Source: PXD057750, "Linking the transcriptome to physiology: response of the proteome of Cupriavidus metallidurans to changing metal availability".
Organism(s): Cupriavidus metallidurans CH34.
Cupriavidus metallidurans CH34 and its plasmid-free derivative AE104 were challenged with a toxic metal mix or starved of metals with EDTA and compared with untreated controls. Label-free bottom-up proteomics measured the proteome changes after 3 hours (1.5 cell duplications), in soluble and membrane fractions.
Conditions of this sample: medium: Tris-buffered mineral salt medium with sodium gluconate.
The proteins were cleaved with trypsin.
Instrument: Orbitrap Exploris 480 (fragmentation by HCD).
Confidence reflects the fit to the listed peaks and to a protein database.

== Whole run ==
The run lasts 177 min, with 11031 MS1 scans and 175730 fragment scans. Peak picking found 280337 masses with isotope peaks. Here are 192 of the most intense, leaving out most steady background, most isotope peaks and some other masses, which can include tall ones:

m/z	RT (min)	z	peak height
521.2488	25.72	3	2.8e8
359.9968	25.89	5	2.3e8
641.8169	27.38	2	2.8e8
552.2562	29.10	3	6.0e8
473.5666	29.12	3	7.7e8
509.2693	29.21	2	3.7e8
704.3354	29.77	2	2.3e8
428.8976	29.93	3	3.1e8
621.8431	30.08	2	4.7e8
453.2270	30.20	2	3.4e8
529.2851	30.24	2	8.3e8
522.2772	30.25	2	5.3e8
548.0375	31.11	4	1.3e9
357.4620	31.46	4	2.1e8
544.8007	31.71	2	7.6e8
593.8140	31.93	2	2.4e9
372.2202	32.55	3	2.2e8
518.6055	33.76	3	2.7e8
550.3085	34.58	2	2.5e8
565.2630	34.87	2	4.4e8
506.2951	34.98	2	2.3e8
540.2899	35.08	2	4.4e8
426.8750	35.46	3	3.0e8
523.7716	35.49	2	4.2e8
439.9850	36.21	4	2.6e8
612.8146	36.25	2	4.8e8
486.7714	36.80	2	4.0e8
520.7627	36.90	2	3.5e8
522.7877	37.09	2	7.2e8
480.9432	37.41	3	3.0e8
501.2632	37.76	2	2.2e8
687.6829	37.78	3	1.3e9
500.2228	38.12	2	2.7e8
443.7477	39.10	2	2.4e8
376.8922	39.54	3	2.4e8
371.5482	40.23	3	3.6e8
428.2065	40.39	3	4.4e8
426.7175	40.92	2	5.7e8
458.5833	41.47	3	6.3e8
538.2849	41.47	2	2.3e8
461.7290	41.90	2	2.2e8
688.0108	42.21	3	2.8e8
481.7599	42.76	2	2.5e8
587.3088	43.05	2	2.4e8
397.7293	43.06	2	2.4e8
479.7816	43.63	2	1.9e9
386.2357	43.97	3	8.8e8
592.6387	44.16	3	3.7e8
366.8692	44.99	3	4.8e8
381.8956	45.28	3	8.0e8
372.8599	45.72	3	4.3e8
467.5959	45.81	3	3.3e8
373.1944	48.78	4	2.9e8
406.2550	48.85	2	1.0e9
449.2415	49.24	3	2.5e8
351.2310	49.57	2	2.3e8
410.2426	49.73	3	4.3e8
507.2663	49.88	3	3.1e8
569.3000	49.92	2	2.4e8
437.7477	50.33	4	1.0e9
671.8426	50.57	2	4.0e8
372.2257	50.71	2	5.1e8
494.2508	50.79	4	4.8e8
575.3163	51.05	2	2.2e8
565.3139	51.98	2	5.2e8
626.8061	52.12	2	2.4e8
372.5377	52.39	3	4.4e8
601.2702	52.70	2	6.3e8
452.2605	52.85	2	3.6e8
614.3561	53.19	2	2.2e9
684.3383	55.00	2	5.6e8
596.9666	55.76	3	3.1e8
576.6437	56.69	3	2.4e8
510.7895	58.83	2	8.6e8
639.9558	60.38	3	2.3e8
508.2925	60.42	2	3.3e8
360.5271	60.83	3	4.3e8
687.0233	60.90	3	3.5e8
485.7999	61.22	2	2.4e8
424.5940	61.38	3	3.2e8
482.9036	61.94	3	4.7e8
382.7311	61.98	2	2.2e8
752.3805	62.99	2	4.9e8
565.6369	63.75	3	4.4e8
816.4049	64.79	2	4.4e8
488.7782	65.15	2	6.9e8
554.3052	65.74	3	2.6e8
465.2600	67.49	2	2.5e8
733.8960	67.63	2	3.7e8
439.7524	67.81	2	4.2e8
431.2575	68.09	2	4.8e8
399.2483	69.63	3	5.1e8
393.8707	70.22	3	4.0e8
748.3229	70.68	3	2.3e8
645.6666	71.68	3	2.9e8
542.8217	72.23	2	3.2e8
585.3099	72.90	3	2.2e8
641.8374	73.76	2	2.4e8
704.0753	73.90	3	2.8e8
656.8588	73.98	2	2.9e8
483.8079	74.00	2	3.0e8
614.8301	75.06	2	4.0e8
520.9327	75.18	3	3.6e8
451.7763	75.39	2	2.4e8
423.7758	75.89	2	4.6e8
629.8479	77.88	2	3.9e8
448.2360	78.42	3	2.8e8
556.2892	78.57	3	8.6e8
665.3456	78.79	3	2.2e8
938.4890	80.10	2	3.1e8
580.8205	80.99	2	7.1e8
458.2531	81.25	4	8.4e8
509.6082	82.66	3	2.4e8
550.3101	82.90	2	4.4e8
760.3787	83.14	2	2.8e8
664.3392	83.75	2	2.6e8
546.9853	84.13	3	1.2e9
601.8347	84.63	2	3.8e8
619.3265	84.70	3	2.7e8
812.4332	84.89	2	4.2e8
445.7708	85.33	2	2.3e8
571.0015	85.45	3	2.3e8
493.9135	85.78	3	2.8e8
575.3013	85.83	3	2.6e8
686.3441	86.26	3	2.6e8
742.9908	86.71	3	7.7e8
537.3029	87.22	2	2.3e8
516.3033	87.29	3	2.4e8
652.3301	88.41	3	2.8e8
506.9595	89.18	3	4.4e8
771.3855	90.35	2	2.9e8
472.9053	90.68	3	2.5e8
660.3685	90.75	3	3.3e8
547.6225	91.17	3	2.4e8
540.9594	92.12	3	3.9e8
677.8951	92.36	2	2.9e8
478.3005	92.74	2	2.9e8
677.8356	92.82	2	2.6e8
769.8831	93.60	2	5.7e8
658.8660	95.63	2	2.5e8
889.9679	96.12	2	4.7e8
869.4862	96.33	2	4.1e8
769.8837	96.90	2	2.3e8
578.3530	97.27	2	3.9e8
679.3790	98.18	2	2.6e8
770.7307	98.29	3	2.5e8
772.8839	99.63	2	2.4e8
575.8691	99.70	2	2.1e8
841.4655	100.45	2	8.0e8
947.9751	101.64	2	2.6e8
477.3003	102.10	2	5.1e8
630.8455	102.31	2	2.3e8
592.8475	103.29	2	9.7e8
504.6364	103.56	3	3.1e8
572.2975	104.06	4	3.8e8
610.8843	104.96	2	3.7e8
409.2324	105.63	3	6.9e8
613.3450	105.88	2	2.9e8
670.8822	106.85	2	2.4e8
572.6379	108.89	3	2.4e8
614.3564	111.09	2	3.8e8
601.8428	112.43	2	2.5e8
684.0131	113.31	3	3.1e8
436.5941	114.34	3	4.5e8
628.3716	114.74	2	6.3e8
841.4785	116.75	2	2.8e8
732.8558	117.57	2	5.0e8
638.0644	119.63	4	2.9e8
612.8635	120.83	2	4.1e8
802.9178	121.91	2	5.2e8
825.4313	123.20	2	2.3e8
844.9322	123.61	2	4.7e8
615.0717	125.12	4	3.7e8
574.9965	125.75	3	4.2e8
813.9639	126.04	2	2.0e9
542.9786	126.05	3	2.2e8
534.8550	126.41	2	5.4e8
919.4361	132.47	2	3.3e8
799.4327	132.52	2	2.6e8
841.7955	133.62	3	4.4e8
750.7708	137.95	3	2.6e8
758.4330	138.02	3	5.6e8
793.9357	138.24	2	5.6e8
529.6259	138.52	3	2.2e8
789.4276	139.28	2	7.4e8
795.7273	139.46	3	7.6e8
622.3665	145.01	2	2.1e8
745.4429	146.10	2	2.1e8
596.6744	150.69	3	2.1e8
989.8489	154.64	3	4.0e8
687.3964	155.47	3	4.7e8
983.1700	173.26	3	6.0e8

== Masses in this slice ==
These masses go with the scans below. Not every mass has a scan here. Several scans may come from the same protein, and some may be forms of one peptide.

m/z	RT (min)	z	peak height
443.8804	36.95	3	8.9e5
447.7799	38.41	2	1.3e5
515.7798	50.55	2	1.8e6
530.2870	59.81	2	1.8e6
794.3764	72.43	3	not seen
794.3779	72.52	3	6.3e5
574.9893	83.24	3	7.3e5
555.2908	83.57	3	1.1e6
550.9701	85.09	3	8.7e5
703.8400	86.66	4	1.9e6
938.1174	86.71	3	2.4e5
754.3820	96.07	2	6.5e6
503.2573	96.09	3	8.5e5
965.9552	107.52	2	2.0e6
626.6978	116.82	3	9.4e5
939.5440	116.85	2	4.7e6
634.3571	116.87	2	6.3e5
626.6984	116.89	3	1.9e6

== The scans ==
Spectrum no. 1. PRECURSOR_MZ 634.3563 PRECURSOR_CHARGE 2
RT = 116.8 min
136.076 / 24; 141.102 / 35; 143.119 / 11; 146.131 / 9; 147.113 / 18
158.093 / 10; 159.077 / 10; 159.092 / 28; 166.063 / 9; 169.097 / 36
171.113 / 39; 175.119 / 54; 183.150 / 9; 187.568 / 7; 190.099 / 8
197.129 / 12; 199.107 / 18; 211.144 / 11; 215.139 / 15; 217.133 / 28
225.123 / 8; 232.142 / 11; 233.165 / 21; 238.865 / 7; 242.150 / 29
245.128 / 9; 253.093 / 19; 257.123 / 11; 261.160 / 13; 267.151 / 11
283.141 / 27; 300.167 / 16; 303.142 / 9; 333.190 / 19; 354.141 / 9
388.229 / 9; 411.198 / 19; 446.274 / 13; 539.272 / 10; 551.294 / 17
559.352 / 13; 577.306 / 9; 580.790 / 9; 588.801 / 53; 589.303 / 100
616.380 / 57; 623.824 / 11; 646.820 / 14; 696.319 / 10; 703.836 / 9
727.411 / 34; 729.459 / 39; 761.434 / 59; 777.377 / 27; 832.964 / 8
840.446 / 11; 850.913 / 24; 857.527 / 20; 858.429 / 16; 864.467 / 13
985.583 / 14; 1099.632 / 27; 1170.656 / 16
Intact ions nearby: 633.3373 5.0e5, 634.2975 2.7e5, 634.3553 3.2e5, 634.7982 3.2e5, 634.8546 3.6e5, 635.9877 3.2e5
Rank 1: PANQQLGLITGR 0.99
From: Bifunctional protein: Zn-dependent hydrolase including glyoxylases (N-terminal) and Rhodanese-related sulfurtransferase (C-terminal) (Rmet_3484, Q1LHM0)
Matched peaks:
141.102  a2
158.093  y1-NH3
169.097  b2
175.119  y1
232.142  y2
283.141  b3
333.190  y3
411.198  b4
446.274  y4
559.352  y5
616.380  y6
729.459  y7
857.527  y8
985.583  y9
1099.632  y10
1170.656  y11

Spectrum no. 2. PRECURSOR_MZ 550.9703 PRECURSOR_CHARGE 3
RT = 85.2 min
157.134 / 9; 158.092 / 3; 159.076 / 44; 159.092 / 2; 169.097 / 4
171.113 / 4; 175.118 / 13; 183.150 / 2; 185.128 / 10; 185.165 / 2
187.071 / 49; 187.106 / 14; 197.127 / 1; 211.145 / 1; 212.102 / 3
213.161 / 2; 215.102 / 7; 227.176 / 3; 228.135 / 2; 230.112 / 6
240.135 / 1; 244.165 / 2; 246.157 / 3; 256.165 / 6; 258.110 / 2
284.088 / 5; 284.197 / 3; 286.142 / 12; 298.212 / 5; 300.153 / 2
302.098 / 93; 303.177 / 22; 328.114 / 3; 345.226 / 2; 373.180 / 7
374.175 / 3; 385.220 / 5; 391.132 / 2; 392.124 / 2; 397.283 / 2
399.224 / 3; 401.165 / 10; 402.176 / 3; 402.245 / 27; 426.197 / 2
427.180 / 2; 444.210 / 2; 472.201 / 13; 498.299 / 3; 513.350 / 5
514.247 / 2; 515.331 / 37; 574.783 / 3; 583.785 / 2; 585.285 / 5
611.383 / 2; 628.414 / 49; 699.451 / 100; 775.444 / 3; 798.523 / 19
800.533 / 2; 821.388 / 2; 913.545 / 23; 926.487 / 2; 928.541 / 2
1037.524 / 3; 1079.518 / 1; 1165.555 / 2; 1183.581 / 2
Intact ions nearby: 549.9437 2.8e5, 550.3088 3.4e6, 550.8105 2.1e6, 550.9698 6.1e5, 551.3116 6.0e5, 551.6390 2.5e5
Rank 1: no peptide assigned

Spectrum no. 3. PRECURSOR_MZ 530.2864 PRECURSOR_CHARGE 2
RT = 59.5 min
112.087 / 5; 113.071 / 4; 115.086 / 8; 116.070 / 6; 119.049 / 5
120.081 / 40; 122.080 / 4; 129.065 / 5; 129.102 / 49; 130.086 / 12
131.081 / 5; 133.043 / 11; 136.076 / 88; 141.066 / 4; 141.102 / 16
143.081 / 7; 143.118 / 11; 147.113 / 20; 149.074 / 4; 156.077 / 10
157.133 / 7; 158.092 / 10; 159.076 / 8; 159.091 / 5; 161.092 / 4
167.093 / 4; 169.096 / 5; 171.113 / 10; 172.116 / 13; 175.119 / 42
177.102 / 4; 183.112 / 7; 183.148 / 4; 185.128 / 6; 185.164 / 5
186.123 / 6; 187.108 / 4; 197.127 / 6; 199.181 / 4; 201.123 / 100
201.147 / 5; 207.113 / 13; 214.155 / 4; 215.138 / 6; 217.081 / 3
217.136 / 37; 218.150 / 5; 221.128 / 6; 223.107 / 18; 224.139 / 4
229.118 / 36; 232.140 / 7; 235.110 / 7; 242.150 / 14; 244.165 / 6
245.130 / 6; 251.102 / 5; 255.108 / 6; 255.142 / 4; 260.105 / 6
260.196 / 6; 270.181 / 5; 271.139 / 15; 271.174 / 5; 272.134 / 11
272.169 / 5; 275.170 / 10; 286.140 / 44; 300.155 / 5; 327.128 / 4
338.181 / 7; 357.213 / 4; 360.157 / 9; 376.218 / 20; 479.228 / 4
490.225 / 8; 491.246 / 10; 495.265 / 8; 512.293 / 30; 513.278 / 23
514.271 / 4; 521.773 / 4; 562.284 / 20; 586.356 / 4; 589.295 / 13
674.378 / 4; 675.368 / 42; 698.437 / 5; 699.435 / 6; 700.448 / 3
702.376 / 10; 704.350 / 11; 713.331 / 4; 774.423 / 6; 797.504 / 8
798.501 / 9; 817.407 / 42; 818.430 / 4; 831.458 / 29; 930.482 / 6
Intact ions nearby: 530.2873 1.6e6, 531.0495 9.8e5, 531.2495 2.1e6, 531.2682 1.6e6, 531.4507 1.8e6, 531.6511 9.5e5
Rank 1: DLGVLADTGAK 0.99
From: Bifunctional protein: Zn-dependent hydrolase including glyoxylases (N-terminal) and Rhodanese-related sulfurtransferase (C-terminal) (Rmet_3484, Q1LHM0)
Matched peaks:
129.102  y1-H2O
130.086  y1-NH3
147.113  y1
201.123  a2
218.150  y2
229.118  b2
270.181  internal-LGV
275.170  y3
286.140  b3
300.155  internal-LAD
376.218  y4
491.246  y5
521.773  parent-NH3 2+
562.284  y6
675.368  y7
831.458  y9

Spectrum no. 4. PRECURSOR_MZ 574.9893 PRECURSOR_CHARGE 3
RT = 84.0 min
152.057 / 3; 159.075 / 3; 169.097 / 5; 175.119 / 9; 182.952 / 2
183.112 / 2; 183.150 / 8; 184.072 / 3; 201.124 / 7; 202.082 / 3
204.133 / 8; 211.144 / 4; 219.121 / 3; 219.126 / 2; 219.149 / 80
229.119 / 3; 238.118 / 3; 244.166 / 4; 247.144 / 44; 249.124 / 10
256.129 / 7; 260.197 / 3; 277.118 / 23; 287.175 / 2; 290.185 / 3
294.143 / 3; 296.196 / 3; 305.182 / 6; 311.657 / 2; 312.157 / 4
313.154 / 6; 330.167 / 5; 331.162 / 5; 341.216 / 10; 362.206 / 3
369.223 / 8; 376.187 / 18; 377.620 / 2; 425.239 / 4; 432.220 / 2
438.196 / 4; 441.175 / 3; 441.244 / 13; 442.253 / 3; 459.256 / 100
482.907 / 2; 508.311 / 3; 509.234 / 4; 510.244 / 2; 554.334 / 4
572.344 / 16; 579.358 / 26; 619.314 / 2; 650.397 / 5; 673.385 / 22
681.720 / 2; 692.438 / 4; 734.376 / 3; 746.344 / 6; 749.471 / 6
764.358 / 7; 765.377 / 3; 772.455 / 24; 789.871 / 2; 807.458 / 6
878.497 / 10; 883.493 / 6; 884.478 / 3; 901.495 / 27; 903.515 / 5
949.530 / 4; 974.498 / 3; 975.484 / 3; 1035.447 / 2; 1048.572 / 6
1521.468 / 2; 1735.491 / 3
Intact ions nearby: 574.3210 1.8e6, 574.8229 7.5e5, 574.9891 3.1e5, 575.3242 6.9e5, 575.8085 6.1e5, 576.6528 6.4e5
Rank 1: APPQDPGTPIVAPLPPR 0.90
From: Uncharacterized protein (Rmet_3945, Q1LGB3)
Matched peaks:
169.097  b2
175.119  y1
290.185  y5 2+
369.223  y3
509.234  b5
579.358  y5
650.397  y6
746.344  b8-H2O
749.471  y7
764.358  b8
974.498  b10

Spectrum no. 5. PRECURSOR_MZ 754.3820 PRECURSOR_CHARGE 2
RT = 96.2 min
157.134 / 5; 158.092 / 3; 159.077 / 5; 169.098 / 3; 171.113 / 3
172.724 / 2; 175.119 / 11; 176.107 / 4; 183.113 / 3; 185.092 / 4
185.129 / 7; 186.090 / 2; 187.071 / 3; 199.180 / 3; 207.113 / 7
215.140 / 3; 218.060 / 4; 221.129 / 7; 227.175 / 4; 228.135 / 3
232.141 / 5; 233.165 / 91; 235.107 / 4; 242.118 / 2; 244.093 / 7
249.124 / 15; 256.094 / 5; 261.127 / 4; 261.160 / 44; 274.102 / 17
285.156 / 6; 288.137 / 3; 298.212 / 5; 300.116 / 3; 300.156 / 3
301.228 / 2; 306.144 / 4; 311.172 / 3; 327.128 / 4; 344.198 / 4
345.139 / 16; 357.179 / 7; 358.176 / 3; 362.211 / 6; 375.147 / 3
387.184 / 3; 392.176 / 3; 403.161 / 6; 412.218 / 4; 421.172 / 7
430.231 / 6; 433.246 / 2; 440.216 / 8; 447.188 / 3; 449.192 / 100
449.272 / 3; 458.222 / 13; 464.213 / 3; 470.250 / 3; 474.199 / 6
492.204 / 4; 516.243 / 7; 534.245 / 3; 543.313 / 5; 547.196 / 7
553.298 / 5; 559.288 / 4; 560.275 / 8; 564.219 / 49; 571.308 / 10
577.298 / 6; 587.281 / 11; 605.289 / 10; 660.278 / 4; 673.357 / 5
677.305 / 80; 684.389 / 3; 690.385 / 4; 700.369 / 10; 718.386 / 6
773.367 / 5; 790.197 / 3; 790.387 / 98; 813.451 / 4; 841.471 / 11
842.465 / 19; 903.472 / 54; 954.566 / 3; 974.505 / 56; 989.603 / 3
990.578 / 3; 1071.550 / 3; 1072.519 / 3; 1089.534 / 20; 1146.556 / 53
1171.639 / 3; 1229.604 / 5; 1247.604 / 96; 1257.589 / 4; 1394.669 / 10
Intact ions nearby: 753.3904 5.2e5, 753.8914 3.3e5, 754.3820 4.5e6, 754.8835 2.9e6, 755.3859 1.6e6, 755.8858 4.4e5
Rank 1: IFTGDALLIDGC[Carbamidomethyl]GR 0.99
From: Bifunctional protein: Zn-dependent hydrolase including glyoxylases (N-terminal) and Rhodanese-related sulfurtransferase (C-terminal) (Rmet_3484, Q1LHM0)
Matched peaks:
157.134  internal-AL-CO
158.092  y1-NH3
159.077  internal-TG
175.119  y1
185.129  internal-AL
187.071  internal-DA
199.180  internal-LL-CO
218.060  internal-GC[Carbamidomethyl]
221.129  internal-FT-CO
227.175  internal-LL
232.141  y2
233.165  a2
244.093  internal-GDA
249.124  internal-FT
256.094  internal-TGD-H2O
261.160  b2
274.102  internal-TGD
288.137  internal-FTG-H2O
298.212  internal-ALL
300.156  internal-DAL
306.144  internal-FTG
344.198  b3-H2O
345.139  internal-TGDA
357.179  internal-GDAL
362.211  b3
375.147  y3-NH3
387.184  y7-NH3 2+
421.172  internal-FTGD
449.192  y4
516.243  b5-H2O
547.196  y5-NH3
564.219  y5
577.298  a6
587.281  b6-H2O
605.289  b6
660.278  y6-NH3
677.305  y6
700.369  b7-H2O
773.367  y7-NH3
790.387  y7
813.451  b8-H2O
903.472  y8
974.505  y9
1072.519  y10-NH3
1089.534  y10
1146.556  y11
1229.604  y12-H2O
1247.604  y12
1394.669  y13

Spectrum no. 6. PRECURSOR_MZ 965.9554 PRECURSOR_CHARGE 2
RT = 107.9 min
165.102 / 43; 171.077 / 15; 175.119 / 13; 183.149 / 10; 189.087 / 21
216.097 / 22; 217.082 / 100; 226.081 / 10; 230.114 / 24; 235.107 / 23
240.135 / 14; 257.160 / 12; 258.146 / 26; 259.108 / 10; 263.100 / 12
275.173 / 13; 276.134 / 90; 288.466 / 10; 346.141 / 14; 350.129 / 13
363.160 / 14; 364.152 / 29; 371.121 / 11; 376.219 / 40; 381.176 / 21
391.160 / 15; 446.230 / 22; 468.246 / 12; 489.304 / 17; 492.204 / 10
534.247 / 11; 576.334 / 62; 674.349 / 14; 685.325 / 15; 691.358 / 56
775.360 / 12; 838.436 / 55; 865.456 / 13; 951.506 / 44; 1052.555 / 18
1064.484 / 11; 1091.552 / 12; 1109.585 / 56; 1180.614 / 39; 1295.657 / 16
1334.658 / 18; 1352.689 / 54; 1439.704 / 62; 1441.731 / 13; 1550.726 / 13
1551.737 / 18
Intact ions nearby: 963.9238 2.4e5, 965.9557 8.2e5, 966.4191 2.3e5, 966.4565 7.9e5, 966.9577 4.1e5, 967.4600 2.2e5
Rank 1: TDFQSGDAGTLFDSLTQK 0.99
From: Bifunctional protein: Zn-dependent hydrolase including glyoxylases (N-terminal) and Rhodanese-related sulfurtransferase (C-terminal) (Rmet_3484, Q1LHM0)
Matched peaks:
189.087  a2
216.097  internal-QS
217.082  b2
230.114  internal-TQ
257.160  y2-H2O
258.146  y2-NH3
275.173  y2
276.134  internal-FQ
346.141  b3-H2O
364.152  b3
376.219  y3
391.160  internal-DFQ
489.304  y4
492.204  b4
576.334  y5
691.358  y6
838.436  y7
951.506  y8
1052.555  y9
1091.552  y10-H2O
1109.585  y10
1180.614  y11
1295.657  y12
1334.658  y13-H2O
1352.689  y13
1439.704  y14
1550.726  y15-NH3
1551.737  y15-NH3 13C

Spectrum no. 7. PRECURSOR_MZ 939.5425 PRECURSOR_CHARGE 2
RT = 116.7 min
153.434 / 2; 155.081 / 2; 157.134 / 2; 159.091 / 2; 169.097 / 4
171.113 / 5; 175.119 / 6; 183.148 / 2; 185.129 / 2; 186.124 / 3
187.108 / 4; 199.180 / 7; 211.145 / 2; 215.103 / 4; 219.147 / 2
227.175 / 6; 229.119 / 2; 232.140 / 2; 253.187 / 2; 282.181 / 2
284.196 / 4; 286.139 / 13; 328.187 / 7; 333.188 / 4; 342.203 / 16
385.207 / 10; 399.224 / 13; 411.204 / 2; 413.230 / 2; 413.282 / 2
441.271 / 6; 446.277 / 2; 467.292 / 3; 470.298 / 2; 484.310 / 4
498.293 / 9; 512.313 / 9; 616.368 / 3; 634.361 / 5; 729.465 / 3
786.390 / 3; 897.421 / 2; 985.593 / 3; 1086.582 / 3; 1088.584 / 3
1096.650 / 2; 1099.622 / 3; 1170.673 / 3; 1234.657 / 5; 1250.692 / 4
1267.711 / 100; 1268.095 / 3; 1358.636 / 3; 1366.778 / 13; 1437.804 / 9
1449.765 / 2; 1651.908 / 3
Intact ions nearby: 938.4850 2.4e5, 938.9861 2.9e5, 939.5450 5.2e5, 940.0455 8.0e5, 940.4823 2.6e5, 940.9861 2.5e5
Compared with scan 1, the neutral mass is about 610.37 Da heavier. The two peak together, so the shorter may have broken off the longer in the ion source. Recurring here: scan 1's y2, y3, y4, y6, y7, y9, y10 and y11.
Rank 1: LIDVAVPANQQLGLITGR 0.99
From: Bifunctional protein: Zn-dependent hydrolase including glyoxylases (N-terminal) and Rhodanese-related sulfurtransferase (C-terminal) (Rmet_3484, Q1LHM0)
Matched peaks:
169.097  internal-PA
171.113  internal-VA
175.119  y1
187.108  internal-DV-CO
199.180  a2
215.103  internal-DV
227.175  b2
229.119  internal-ID
232.140  y2
284.196  internal-LGL
286.139  internal-DVA
328.187  internal-IDV
333.188  y3
342.203  b3
385.207  internal-DVAV
399.224  internal-IDVA
441.271  b4
446.277  y4
484.310  a5
512.313  b5
616.368  y6
634.361  y12 2+
729.465  y7
985.593  y9
1099.622  y10
1170.673  y11
1250.692  y12-NH3
1267.711  y12
1366.778  y13
1437.804  y14
1651.908  y16

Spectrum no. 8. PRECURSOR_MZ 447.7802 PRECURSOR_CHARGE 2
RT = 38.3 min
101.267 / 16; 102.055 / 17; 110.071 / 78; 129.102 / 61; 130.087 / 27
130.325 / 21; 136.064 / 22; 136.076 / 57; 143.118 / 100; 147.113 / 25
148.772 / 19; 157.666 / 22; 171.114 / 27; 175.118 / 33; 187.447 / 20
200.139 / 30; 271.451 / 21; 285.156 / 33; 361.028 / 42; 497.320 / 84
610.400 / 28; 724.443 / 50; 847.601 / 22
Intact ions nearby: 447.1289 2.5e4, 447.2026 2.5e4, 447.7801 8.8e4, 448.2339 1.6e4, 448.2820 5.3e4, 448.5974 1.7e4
Rank 1: GLNLPRPK 0.85
From: Bifunctional protein: Zn-dependent hydrolase including glyoxylases (N-terminal) and Rhodanese-related sulfurtransferase (C-terminal) (Rmet_3484, Q1LHM0)
Matched peaks:
129.102  y1-H2O
130.087  y1-NH3
143.118  a2
147.113  y1
171.114  b2
285.156  b3
497.320  y4
610.400  y5
724.443  y6

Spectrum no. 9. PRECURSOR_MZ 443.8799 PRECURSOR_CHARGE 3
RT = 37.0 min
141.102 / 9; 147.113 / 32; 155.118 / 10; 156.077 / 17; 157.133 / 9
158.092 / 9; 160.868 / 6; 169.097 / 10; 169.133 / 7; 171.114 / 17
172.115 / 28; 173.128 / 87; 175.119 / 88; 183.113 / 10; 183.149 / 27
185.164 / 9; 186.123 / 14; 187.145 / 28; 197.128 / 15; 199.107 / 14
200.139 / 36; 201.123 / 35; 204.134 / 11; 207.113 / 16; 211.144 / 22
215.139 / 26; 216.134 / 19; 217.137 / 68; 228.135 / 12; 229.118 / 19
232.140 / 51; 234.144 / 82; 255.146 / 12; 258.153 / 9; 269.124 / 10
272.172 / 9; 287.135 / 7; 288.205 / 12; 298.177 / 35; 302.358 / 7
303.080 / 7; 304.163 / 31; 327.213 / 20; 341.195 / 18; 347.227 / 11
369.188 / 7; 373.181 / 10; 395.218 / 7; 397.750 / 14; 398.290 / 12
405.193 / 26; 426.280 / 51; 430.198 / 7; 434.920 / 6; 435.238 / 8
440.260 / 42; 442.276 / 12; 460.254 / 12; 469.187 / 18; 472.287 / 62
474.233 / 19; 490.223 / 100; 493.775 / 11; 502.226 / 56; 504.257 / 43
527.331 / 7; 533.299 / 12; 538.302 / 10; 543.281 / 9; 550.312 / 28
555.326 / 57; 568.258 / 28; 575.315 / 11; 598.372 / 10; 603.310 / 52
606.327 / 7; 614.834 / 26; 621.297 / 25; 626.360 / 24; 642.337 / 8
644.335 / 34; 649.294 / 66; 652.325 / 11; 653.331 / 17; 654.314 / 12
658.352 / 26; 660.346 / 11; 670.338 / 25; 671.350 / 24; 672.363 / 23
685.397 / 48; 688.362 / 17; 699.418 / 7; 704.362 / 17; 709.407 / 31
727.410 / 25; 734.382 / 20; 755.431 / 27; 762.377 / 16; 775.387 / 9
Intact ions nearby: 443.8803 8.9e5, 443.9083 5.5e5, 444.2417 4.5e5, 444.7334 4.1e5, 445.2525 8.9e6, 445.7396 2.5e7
Rank 1: TRDEFIVM[Oxidation]M[Oxidation]R 0.75
From: Bifunctional protein: Zn-dependent hydrolase including glyoxylases (N-terminal) and Rhodanese-related sulfurtransferase (C-terminal) (Rmet_3484, Q1LHM0), if the peptide is right
Matched peaks:
158.092  y1-NH3
175.119  y1
258.153  b2
373.181  b3
405.193  y3-CH4SO
469.187  y3
474.233  a4
502.226  b4
504.257  y4-CH4SO
568.258  y4
621.297  a5
649.294  b5
734.382  a6
762.377  b6
Probable second peptide in the scan: RAVVEATLGEER (3+), giving y2 304.163, b3 327.213, b4 426.280, y4 490.223, b5 555.326, y5 603.310, b6 626.360, b7 727.410

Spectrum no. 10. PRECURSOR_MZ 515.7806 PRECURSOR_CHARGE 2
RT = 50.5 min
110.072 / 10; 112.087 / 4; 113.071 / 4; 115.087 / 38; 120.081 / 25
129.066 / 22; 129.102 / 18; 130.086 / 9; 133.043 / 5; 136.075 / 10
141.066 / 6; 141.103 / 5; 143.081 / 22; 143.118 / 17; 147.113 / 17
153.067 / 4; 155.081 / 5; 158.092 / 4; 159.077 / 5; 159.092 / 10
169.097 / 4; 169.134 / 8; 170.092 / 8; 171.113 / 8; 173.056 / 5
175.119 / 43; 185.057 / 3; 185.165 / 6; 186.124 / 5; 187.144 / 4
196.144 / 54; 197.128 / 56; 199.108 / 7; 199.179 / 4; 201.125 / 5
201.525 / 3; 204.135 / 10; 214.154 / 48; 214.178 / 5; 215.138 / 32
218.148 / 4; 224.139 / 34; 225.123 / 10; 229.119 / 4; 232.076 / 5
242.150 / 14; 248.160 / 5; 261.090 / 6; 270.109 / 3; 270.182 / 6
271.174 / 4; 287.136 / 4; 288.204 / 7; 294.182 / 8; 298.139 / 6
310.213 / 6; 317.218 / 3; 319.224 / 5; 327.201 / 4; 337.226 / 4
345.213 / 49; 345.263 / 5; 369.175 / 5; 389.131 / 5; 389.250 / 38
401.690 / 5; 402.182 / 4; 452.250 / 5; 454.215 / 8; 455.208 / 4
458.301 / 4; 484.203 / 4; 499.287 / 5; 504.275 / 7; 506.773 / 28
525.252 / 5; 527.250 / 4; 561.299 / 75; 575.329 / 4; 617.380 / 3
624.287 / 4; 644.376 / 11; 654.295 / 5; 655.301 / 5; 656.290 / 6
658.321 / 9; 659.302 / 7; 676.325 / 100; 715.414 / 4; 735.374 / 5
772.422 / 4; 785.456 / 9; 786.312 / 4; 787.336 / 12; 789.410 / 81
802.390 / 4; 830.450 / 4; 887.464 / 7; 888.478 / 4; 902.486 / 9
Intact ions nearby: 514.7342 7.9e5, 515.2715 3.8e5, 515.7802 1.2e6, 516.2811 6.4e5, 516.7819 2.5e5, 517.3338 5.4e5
Rank 1: QLIDGDTLR 0.99
From: Bifunctional protein: Zn-dependent hydrolase including glyoxylases (N-terminal) and Rhodanese-related sulfurtransferase (C-terminal) (Rmet_3484, Q1LHM0)
Matched peaks:
112.087  imm. R-NH3
158.092  y1-NH3
173.056  internal-DG
175.119  y1
187.144  internal-TL-CO
197.128  internal-TL-H2O
201.125  internal-ID-CO
214.154  a2
215.138  internal-TL
224.139  b2-H2O
225.123  b2-NH3
229.119  internal-ID
242.150  b2
271.174  y2-NH3
288.204  y2
337.226  b3-H2O
389.131  internal-DGDT
389.250  y3
452.250  b4-H2O
504.275  y4
506.773  parent-H2O 2+
561.299  y5
658.321  y6-H2O
659.302  y6-NH3
676.325  y6
789.410  y7
902.486  y8

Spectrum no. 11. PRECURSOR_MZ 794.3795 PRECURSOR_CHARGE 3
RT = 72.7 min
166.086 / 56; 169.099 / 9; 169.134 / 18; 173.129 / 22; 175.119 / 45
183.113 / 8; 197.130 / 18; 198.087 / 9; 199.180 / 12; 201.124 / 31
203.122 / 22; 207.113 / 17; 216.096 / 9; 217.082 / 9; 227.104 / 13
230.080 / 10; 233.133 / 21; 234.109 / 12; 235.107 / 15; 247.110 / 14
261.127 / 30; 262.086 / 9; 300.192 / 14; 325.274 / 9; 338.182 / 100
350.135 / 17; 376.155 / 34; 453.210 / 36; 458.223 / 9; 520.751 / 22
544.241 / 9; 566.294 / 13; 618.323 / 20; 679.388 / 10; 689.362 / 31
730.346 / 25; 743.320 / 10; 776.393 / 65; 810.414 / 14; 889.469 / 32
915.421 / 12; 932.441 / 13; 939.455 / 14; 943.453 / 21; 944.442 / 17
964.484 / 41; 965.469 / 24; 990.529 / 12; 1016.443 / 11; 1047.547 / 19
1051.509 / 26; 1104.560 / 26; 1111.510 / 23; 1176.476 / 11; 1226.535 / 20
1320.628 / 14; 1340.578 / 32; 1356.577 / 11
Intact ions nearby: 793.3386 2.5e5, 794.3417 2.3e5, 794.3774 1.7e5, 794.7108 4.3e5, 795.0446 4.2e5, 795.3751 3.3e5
Rank 1: M[Oxidation]LDPATSTVEDTGGTLSASQVER 0.99
From: Uncharacterized protein (Rmet_3945, Q1LGB3)
Matched peaks:
175.119  y1
197.130  b2-CH4SO
198.087  internal-TGG-H2O
216.096  internal-TGG
233.133  a2
261.127  b2
376.155  b3
458.223  internal-PATST
544.241  b5
618.323  y5
689.362  y6
776.393  y7
889.469  y8
932.441  b9
990.529  y9
1047.547  y10
1104.560  y11
1320.628  y13

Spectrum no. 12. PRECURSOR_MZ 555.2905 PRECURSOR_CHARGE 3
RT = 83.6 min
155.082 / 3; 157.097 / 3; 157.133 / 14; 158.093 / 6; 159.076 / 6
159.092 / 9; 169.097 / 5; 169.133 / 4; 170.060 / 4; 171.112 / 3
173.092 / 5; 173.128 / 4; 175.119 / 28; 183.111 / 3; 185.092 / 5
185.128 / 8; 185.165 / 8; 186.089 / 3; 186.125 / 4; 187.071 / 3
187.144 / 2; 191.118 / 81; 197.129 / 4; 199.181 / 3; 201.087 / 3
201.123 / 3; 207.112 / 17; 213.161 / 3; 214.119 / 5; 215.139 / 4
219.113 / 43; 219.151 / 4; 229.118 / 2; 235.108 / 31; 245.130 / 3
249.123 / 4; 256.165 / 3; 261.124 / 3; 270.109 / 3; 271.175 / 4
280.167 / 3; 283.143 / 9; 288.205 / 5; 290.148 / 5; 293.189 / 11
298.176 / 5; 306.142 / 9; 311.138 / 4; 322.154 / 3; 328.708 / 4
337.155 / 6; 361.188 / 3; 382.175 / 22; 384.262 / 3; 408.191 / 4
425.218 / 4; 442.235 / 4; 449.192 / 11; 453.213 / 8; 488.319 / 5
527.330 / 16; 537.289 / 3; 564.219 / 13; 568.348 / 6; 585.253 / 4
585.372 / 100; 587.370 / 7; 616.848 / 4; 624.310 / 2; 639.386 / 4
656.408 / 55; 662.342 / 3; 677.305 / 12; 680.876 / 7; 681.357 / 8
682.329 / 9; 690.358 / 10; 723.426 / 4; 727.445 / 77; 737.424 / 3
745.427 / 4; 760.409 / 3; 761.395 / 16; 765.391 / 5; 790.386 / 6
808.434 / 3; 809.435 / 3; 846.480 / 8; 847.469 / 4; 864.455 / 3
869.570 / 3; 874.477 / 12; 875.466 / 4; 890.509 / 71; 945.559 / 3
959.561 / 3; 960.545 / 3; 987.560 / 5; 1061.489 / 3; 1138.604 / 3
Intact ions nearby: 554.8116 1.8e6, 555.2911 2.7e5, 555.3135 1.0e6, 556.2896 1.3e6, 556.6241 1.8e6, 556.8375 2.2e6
Relative to scan 5, this peptide measures about 156.10 Da heavier. Recurring here: that scan's y1, y4, y5, y6 and y7. Moved by the same mass: that scan's b6 to 761.395 (b7 here).
Rank 1: RIFTGDALLIDGC[Carbamidomethyl]GR 0.90
From: Bifunctional protein: Zn-dependent hydrolase including glyoxylases (N-terminal) and Rhodanese-related sulfurtransferase (C-terminal) (Rmet_3484, Q1LHM0)
Matched peaks:
158.093  y1-NH3
175.119  y1
449.192  y4
564.219  y5
624.310  y12 2+
677.305  y6
690.358  b6
761.395  b7
790.386  y7
846.480  a8
874.477  b8
959.561  a9
987.560  b9
Probable second peptide in the scan: AFYAAPSLIR (2+), giving b2 219.113, y2 288.205, b3 382.175, b4 453.213, y4 488.319, y5 585.372, y6 656.408, y7 727.445, y8 890.509

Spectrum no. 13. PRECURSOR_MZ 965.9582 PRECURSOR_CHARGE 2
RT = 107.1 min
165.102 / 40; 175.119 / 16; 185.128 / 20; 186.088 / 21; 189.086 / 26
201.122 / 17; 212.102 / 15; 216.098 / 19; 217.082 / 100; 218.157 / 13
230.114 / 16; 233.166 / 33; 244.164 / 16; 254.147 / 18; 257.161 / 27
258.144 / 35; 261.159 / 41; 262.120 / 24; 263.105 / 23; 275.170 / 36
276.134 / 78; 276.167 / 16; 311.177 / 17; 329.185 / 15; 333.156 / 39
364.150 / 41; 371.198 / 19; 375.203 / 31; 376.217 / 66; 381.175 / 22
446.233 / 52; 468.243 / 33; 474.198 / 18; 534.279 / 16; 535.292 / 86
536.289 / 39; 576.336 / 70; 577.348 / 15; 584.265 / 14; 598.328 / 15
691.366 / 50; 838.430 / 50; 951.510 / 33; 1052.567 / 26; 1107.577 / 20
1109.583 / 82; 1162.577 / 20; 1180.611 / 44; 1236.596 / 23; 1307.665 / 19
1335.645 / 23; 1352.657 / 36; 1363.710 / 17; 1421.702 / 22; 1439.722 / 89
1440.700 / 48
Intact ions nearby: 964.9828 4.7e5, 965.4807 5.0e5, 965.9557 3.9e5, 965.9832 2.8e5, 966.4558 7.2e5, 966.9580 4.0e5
Same precursor as scan 6. The peaks in common include scan 6's y5, y6, y7, y8, y9, y10, y11 and y14.
Rank 1: TDFQSGDAGTLFDSLTQK 0.99
From: Bifunctional protein: Zn-dependent hydrolase including glyoxylases (N-terminal) and Rhodanese-related sulfurtransferase (C-terminal) (Rmet_3484, Q1LHM0)
Matched peaks:
189.086  a2
201.122  internal-SL
212.102  internal-TQ-H2O
216.098  internal-QS
217.082  b2
230.114  internal-TQ
233.166  internal-LF-CO
257.161  y2-H2O
258.144  y2-NH3
261.159  internal-LF
263.105  internal-DF
275.170  y2
276.134  internal-FQ
364.150  b3
376.217  y3
474.198  b4-H2O
576.336  y5
691.366  y6
838.430  y7
951.510  y8
1052.567  y9
1109.583  y10
1180.611  y11
1335.645  y13-NH3
1352.657  y13
1421.702  y14-H2O
1439.722  y14

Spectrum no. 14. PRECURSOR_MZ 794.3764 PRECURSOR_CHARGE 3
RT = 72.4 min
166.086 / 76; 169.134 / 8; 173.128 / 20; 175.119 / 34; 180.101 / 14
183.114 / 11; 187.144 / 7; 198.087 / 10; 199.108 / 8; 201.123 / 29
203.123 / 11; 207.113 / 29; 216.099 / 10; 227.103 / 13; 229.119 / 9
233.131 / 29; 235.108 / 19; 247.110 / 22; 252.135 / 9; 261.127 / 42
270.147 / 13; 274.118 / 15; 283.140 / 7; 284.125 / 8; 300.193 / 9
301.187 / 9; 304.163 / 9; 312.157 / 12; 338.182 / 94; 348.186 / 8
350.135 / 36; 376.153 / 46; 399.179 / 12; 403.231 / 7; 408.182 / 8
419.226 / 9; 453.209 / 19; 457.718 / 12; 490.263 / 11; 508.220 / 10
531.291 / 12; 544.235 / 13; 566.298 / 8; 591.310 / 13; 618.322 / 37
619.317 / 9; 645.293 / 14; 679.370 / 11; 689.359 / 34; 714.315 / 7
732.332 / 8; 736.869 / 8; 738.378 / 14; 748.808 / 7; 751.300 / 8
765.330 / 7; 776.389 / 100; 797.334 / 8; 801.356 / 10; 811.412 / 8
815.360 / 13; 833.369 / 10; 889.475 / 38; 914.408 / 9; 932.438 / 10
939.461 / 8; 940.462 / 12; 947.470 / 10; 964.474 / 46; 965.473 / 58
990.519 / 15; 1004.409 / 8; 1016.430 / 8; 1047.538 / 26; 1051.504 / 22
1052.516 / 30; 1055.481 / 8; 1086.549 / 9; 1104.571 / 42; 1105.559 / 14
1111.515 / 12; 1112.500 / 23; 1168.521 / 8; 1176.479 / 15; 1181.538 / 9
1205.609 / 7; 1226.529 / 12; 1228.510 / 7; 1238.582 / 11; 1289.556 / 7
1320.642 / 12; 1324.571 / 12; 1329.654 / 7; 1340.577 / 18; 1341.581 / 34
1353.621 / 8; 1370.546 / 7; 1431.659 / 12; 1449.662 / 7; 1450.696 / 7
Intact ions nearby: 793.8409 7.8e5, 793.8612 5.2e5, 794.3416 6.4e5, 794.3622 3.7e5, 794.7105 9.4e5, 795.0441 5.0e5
The same precursor as scan 11 and at about the same time. Shared peaks include that scan's y5, y6, y7, y8, y9, y10, y11 and y13.
Rank 1: M[Oxidation]LDPATSTVEDTGGTLSASQVER 0.99
From: Uncharacterized protein (Rmet_3945, Q1LGB3)
Matched peaks:
175.119  y1
198.087  internal-TGG-H2O
216.099  internal-TGG
233.131  a2
252.135  internal-PAT-H2O
261.127  b2
270.147  internal-PAT
284.125  internal-DPA
304.163  y2
312.157  b3-CH4SO
376.153  b3
403.231  y3
531.291  y4
544.235  b5
618.322  y5
645.293  b6
689.359  y6
714.315  b7-H2O
732.332  b7
776.389  y7
815.360  b8-H2O
833.369  b8
889.475  y8
932.438  b9
990.519  y9
1047.538  y10
1086.549  y11-H2O
1104.571  y11
1205.609  y12
1320.642  y13
1431.659  y14-H2O
1449.662  y14

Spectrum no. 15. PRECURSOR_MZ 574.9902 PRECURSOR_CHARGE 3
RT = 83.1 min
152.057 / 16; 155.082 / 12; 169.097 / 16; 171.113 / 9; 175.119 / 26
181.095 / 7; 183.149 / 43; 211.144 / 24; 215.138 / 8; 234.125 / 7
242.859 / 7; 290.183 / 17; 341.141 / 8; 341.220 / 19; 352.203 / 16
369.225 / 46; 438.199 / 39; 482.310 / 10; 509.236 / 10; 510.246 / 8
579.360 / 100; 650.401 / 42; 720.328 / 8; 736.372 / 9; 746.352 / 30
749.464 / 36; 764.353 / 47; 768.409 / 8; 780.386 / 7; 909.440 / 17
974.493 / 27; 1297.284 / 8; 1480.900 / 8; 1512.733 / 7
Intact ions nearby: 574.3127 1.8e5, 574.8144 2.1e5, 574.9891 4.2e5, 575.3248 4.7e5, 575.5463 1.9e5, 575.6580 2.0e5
The same precursor as scan 4. Shared peaks include scan 4's b8, b10, y1, y3, y5, y5 2+, y6 and y7.
Rank 1: APPQDPGTPIVAPLPPR 0.99
From: Uncharacterized protein (Rmet_3945, Q1LGB3)
Matched peaks:
155.082  internal-PG
169.097  b2
171.113  internal-VA
175.119  y1
183.149  internal-PI-CO
211.144  internal-PI
290.183  y5 2+
352.203  y3-NH3
369.225  y3
438.199  internal-PPQD
482.310  y4
509.236  b5
579.360  y5
650.401  y6
746.352  b8-H2O
749.464  y7
764.353  b8
974.493  b10

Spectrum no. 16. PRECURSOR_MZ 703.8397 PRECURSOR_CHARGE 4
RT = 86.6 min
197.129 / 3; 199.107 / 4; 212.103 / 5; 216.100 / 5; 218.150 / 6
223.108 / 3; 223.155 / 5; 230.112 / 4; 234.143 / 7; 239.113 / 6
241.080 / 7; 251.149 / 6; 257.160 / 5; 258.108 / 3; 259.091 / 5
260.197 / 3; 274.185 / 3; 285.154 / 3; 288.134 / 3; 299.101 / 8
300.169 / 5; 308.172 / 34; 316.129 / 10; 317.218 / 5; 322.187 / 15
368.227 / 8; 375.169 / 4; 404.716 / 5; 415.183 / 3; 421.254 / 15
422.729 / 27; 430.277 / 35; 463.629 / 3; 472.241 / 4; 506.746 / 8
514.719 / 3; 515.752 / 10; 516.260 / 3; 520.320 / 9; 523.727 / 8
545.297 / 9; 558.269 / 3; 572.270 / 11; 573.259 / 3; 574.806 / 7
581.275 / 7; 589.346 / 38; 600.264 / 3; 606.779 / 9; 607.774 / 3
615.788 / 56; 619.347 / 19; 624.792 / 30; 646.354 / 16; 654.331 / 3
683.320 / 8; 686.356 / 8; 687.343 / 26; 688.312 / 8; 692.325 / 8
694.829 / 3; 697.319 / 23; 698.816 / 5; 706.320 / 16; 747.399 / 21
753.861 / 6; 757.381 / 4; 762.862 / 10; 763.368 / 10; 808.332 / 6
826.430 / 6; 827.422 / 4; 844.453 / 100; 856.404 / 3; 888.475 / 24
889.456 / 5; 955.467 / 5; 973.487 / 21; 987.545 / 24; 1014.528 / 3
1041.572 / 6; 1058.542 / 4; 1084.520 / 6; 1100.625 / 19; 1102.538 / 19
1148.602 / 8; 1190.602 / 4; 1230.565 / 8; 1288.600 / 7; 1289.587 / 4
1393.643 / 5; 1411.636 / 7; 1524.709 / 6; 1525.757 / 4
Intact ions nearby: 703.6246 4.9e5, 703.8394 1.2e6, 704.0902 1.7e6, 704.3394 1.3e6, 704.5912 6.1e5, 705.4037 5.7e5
Rank 1: AIHTPGHTAGSMSYLWEEPTTDGVVR 0.99
From: Bifunctional protein: Zn-dependent hydrolase including glyoxylases (N-terminal) and Rhodanese-related sulfurtransferase (C-terminal) (Rmet_3484, Q1LHM0)
Matched peaks:
199.107  internal-TP
212.103  internal-TAG-H2O
223.155  internal-IH-CO
230.112  internal-TAG
239.113  internal-HT
241.080  internal-EE-H2O
251.149  internal-IH
257.160  y2-NH3
259.091  internal-EE
274.185  y2
288.134  internal-WE-CO
300.169  internal-LW
316.129  internal-WE
322.187  b3
415.183  internal-PTTD
422.729  y8 2+
430.277  y4
472.241  b10 2+
506.746  b11-H2O 2+
515.752  b11 2+
545.297  y5
572.270  b12-H2O 2+
581.275  b12 2+
615.788  b13-H2O 2+
624.792  b13 2+
646.354  y6
697.319  b14-H2O 2+
706.320  b14 2+
747.399  y7
753.861  b15-H2O 2+
762.862  b15 2+
763.368  b15 2+ 13C
826.430  y8-H2O
827.422  y8-NH3
844.453  y8
955.467  y9-H2O
973.487  y9
1084.520  y10-H2O
1102.538  y10
1230.565  b13-H2O
1288.600  y11
1393.643  b14-H2O
1411.636  b14
1524.709  b15

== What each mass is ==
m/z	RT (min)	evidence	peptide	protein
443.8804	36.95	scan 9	TRDEFIVM[Oxidation]M[Oxidation]R (uncertain)	Bifunctional protein: Zn-dependent hydrolase including glyoxylases (N-terminal) and Rhodanese-related sulfurtransferase (C-terminal) (Q1LHM0), if the peptide is right
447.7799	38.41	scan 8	GLNLPRPK	Bifunctional protein: Zn-dependent hydrolase including glyoxylases (N-terminal) and Rhodanese-related sulfurtransferase (C-terminal) (Q1LHM0)
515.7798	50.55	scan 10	QLIDGDTLR	Bifunctional protein: Zn-dependent hydrolase including glyoxylases (N-terminal) and Rhodanese-related sulfurtransferase (C-terminal) (Q1LHM0)
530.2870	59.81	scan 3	DLGVLADTGAK	Bifunctional protein: Zn-dependent hydrolase including glyoxylases (N-terminal) and Rhodanese-related sulfurtransferase (C-terminal) (Q1LHM0)
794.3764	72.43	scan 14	M[Oxidation]LDPATSTVEDTGGTLSASQVER	Uncharacterized protein (Q1LGB3)
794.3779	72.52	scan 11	M[Oxidation]LDPATSTVEDTGGTLSASQVER	Uncharacterized protein (Q1LGB3)
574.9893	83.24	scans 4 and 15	APPQDPGTPIVAPLPPR	Uncharacterized protein (Q1LGB3)
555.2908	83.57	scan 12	RIFTGDALLIDGC[Carbamidomethyl]GR	Bifunctional protein: Zn-dependent hydrolase including glyoxylases (N-terminal) and Rhodanese-related sulfurtransferase (C-terminal) (Q1LHM0)
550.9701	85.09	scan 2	no label	-
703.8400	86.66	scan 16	AIHTPGHTAGSMSYLWEEPTTDGVVR	Bifunctional protein: Zn-dependent hydrolase including glyoxylases (N-terminal) and Rhodanese-related sulfurtransferase (C-terminal) (Q1LHM0)
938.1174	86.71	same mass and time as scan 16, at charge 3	AIHTPGHTAGSMSYLWEEPTTDGVVR	Bifunctional protein: Zn-dependent hydrolase including glyoxylases (N-terminal) and Rhodanese-related sulfurtransferase (C-terminal) (Q1LHM0)
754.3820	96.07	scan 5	IFTGDALLIDGC[Carbamidomethyl]GR	Bifunctional protein: Zn-dependent hydrolase including glyoxylases (N-terminal) and Rhodanese-related sulfurtransferase (C-terminal) (Q1LHM0)
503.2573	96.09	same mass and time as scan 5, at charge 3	IFTGDALLIDGC[Carbamidomethyl]GR	Bifunctional protein: Zn-dependent hydrolase including glyoxylases (N-terminal) and Rhodanese-related sulfurtransferase (C-terminal) (Q1LHM0)
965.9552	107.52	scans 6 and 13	TDFQSGDAGTLFDSLTQK	Bifunctional protein: Zn-dependent hydrolase including glyoxylases (N-terminal) and Rhodanese-related sulfurtransferase (C-terminal) (Q1LHM0)
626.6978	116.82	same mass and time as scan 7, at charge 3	LIDVAVPANQQLGLITGR	Bifunctional protein: Zn-dependent hydrolase including glyoxylases (N-terminal) and Rhodanese-related sulfurtransferase (C-terminal) (Q1LHM0)
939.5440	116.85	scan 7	LIDVAVPANQQLGLITGR	Bifunctional protein: Zn-dependent hydrolase including glyoxylases (N-terminal) and Rhodanese-related sulfurtransferase (C-terminal) (Q1LHM0)
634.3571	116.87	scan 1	PANQQLGLITGR	Bifunctional protein: Zn-dependent hydrolase including glyoxylases (N-terminal) and Rhodanese-related sulfurtransferase (C-terminal) (Q1LHM0)
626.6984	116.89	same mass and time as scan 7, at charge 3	LIDVAVPANQQLGLITGR	Bifunctional protein: Zn-dependent hydrolase including glyoxylases (N-terminal) and Rhodanese-related sulfurtransferase (C-terminal) (Q1LHM0)

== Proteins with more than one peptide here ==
- Scans 1, 3, 5, 6, 7, 8, 10, 12, 13 and 16: 9 peptides of Bifunctional protein: Zn-dependent hydrolase including glyoxylases (N-terminal) and Rhodanese-related sulfurtransferase (C-terminal) (Rmet_3484, Q1LHM0). These scans cover residues 40-50, 92-100, 108-166 and 214-239 of its 248 residues. Scan 9 may belong here too.
- Scans 4, 11, 14 and 15: 2 peptides of Uncharacterized protein (Rmet_3945, Q1LGB3). These scans cover residues 9-48 of its 105 residues.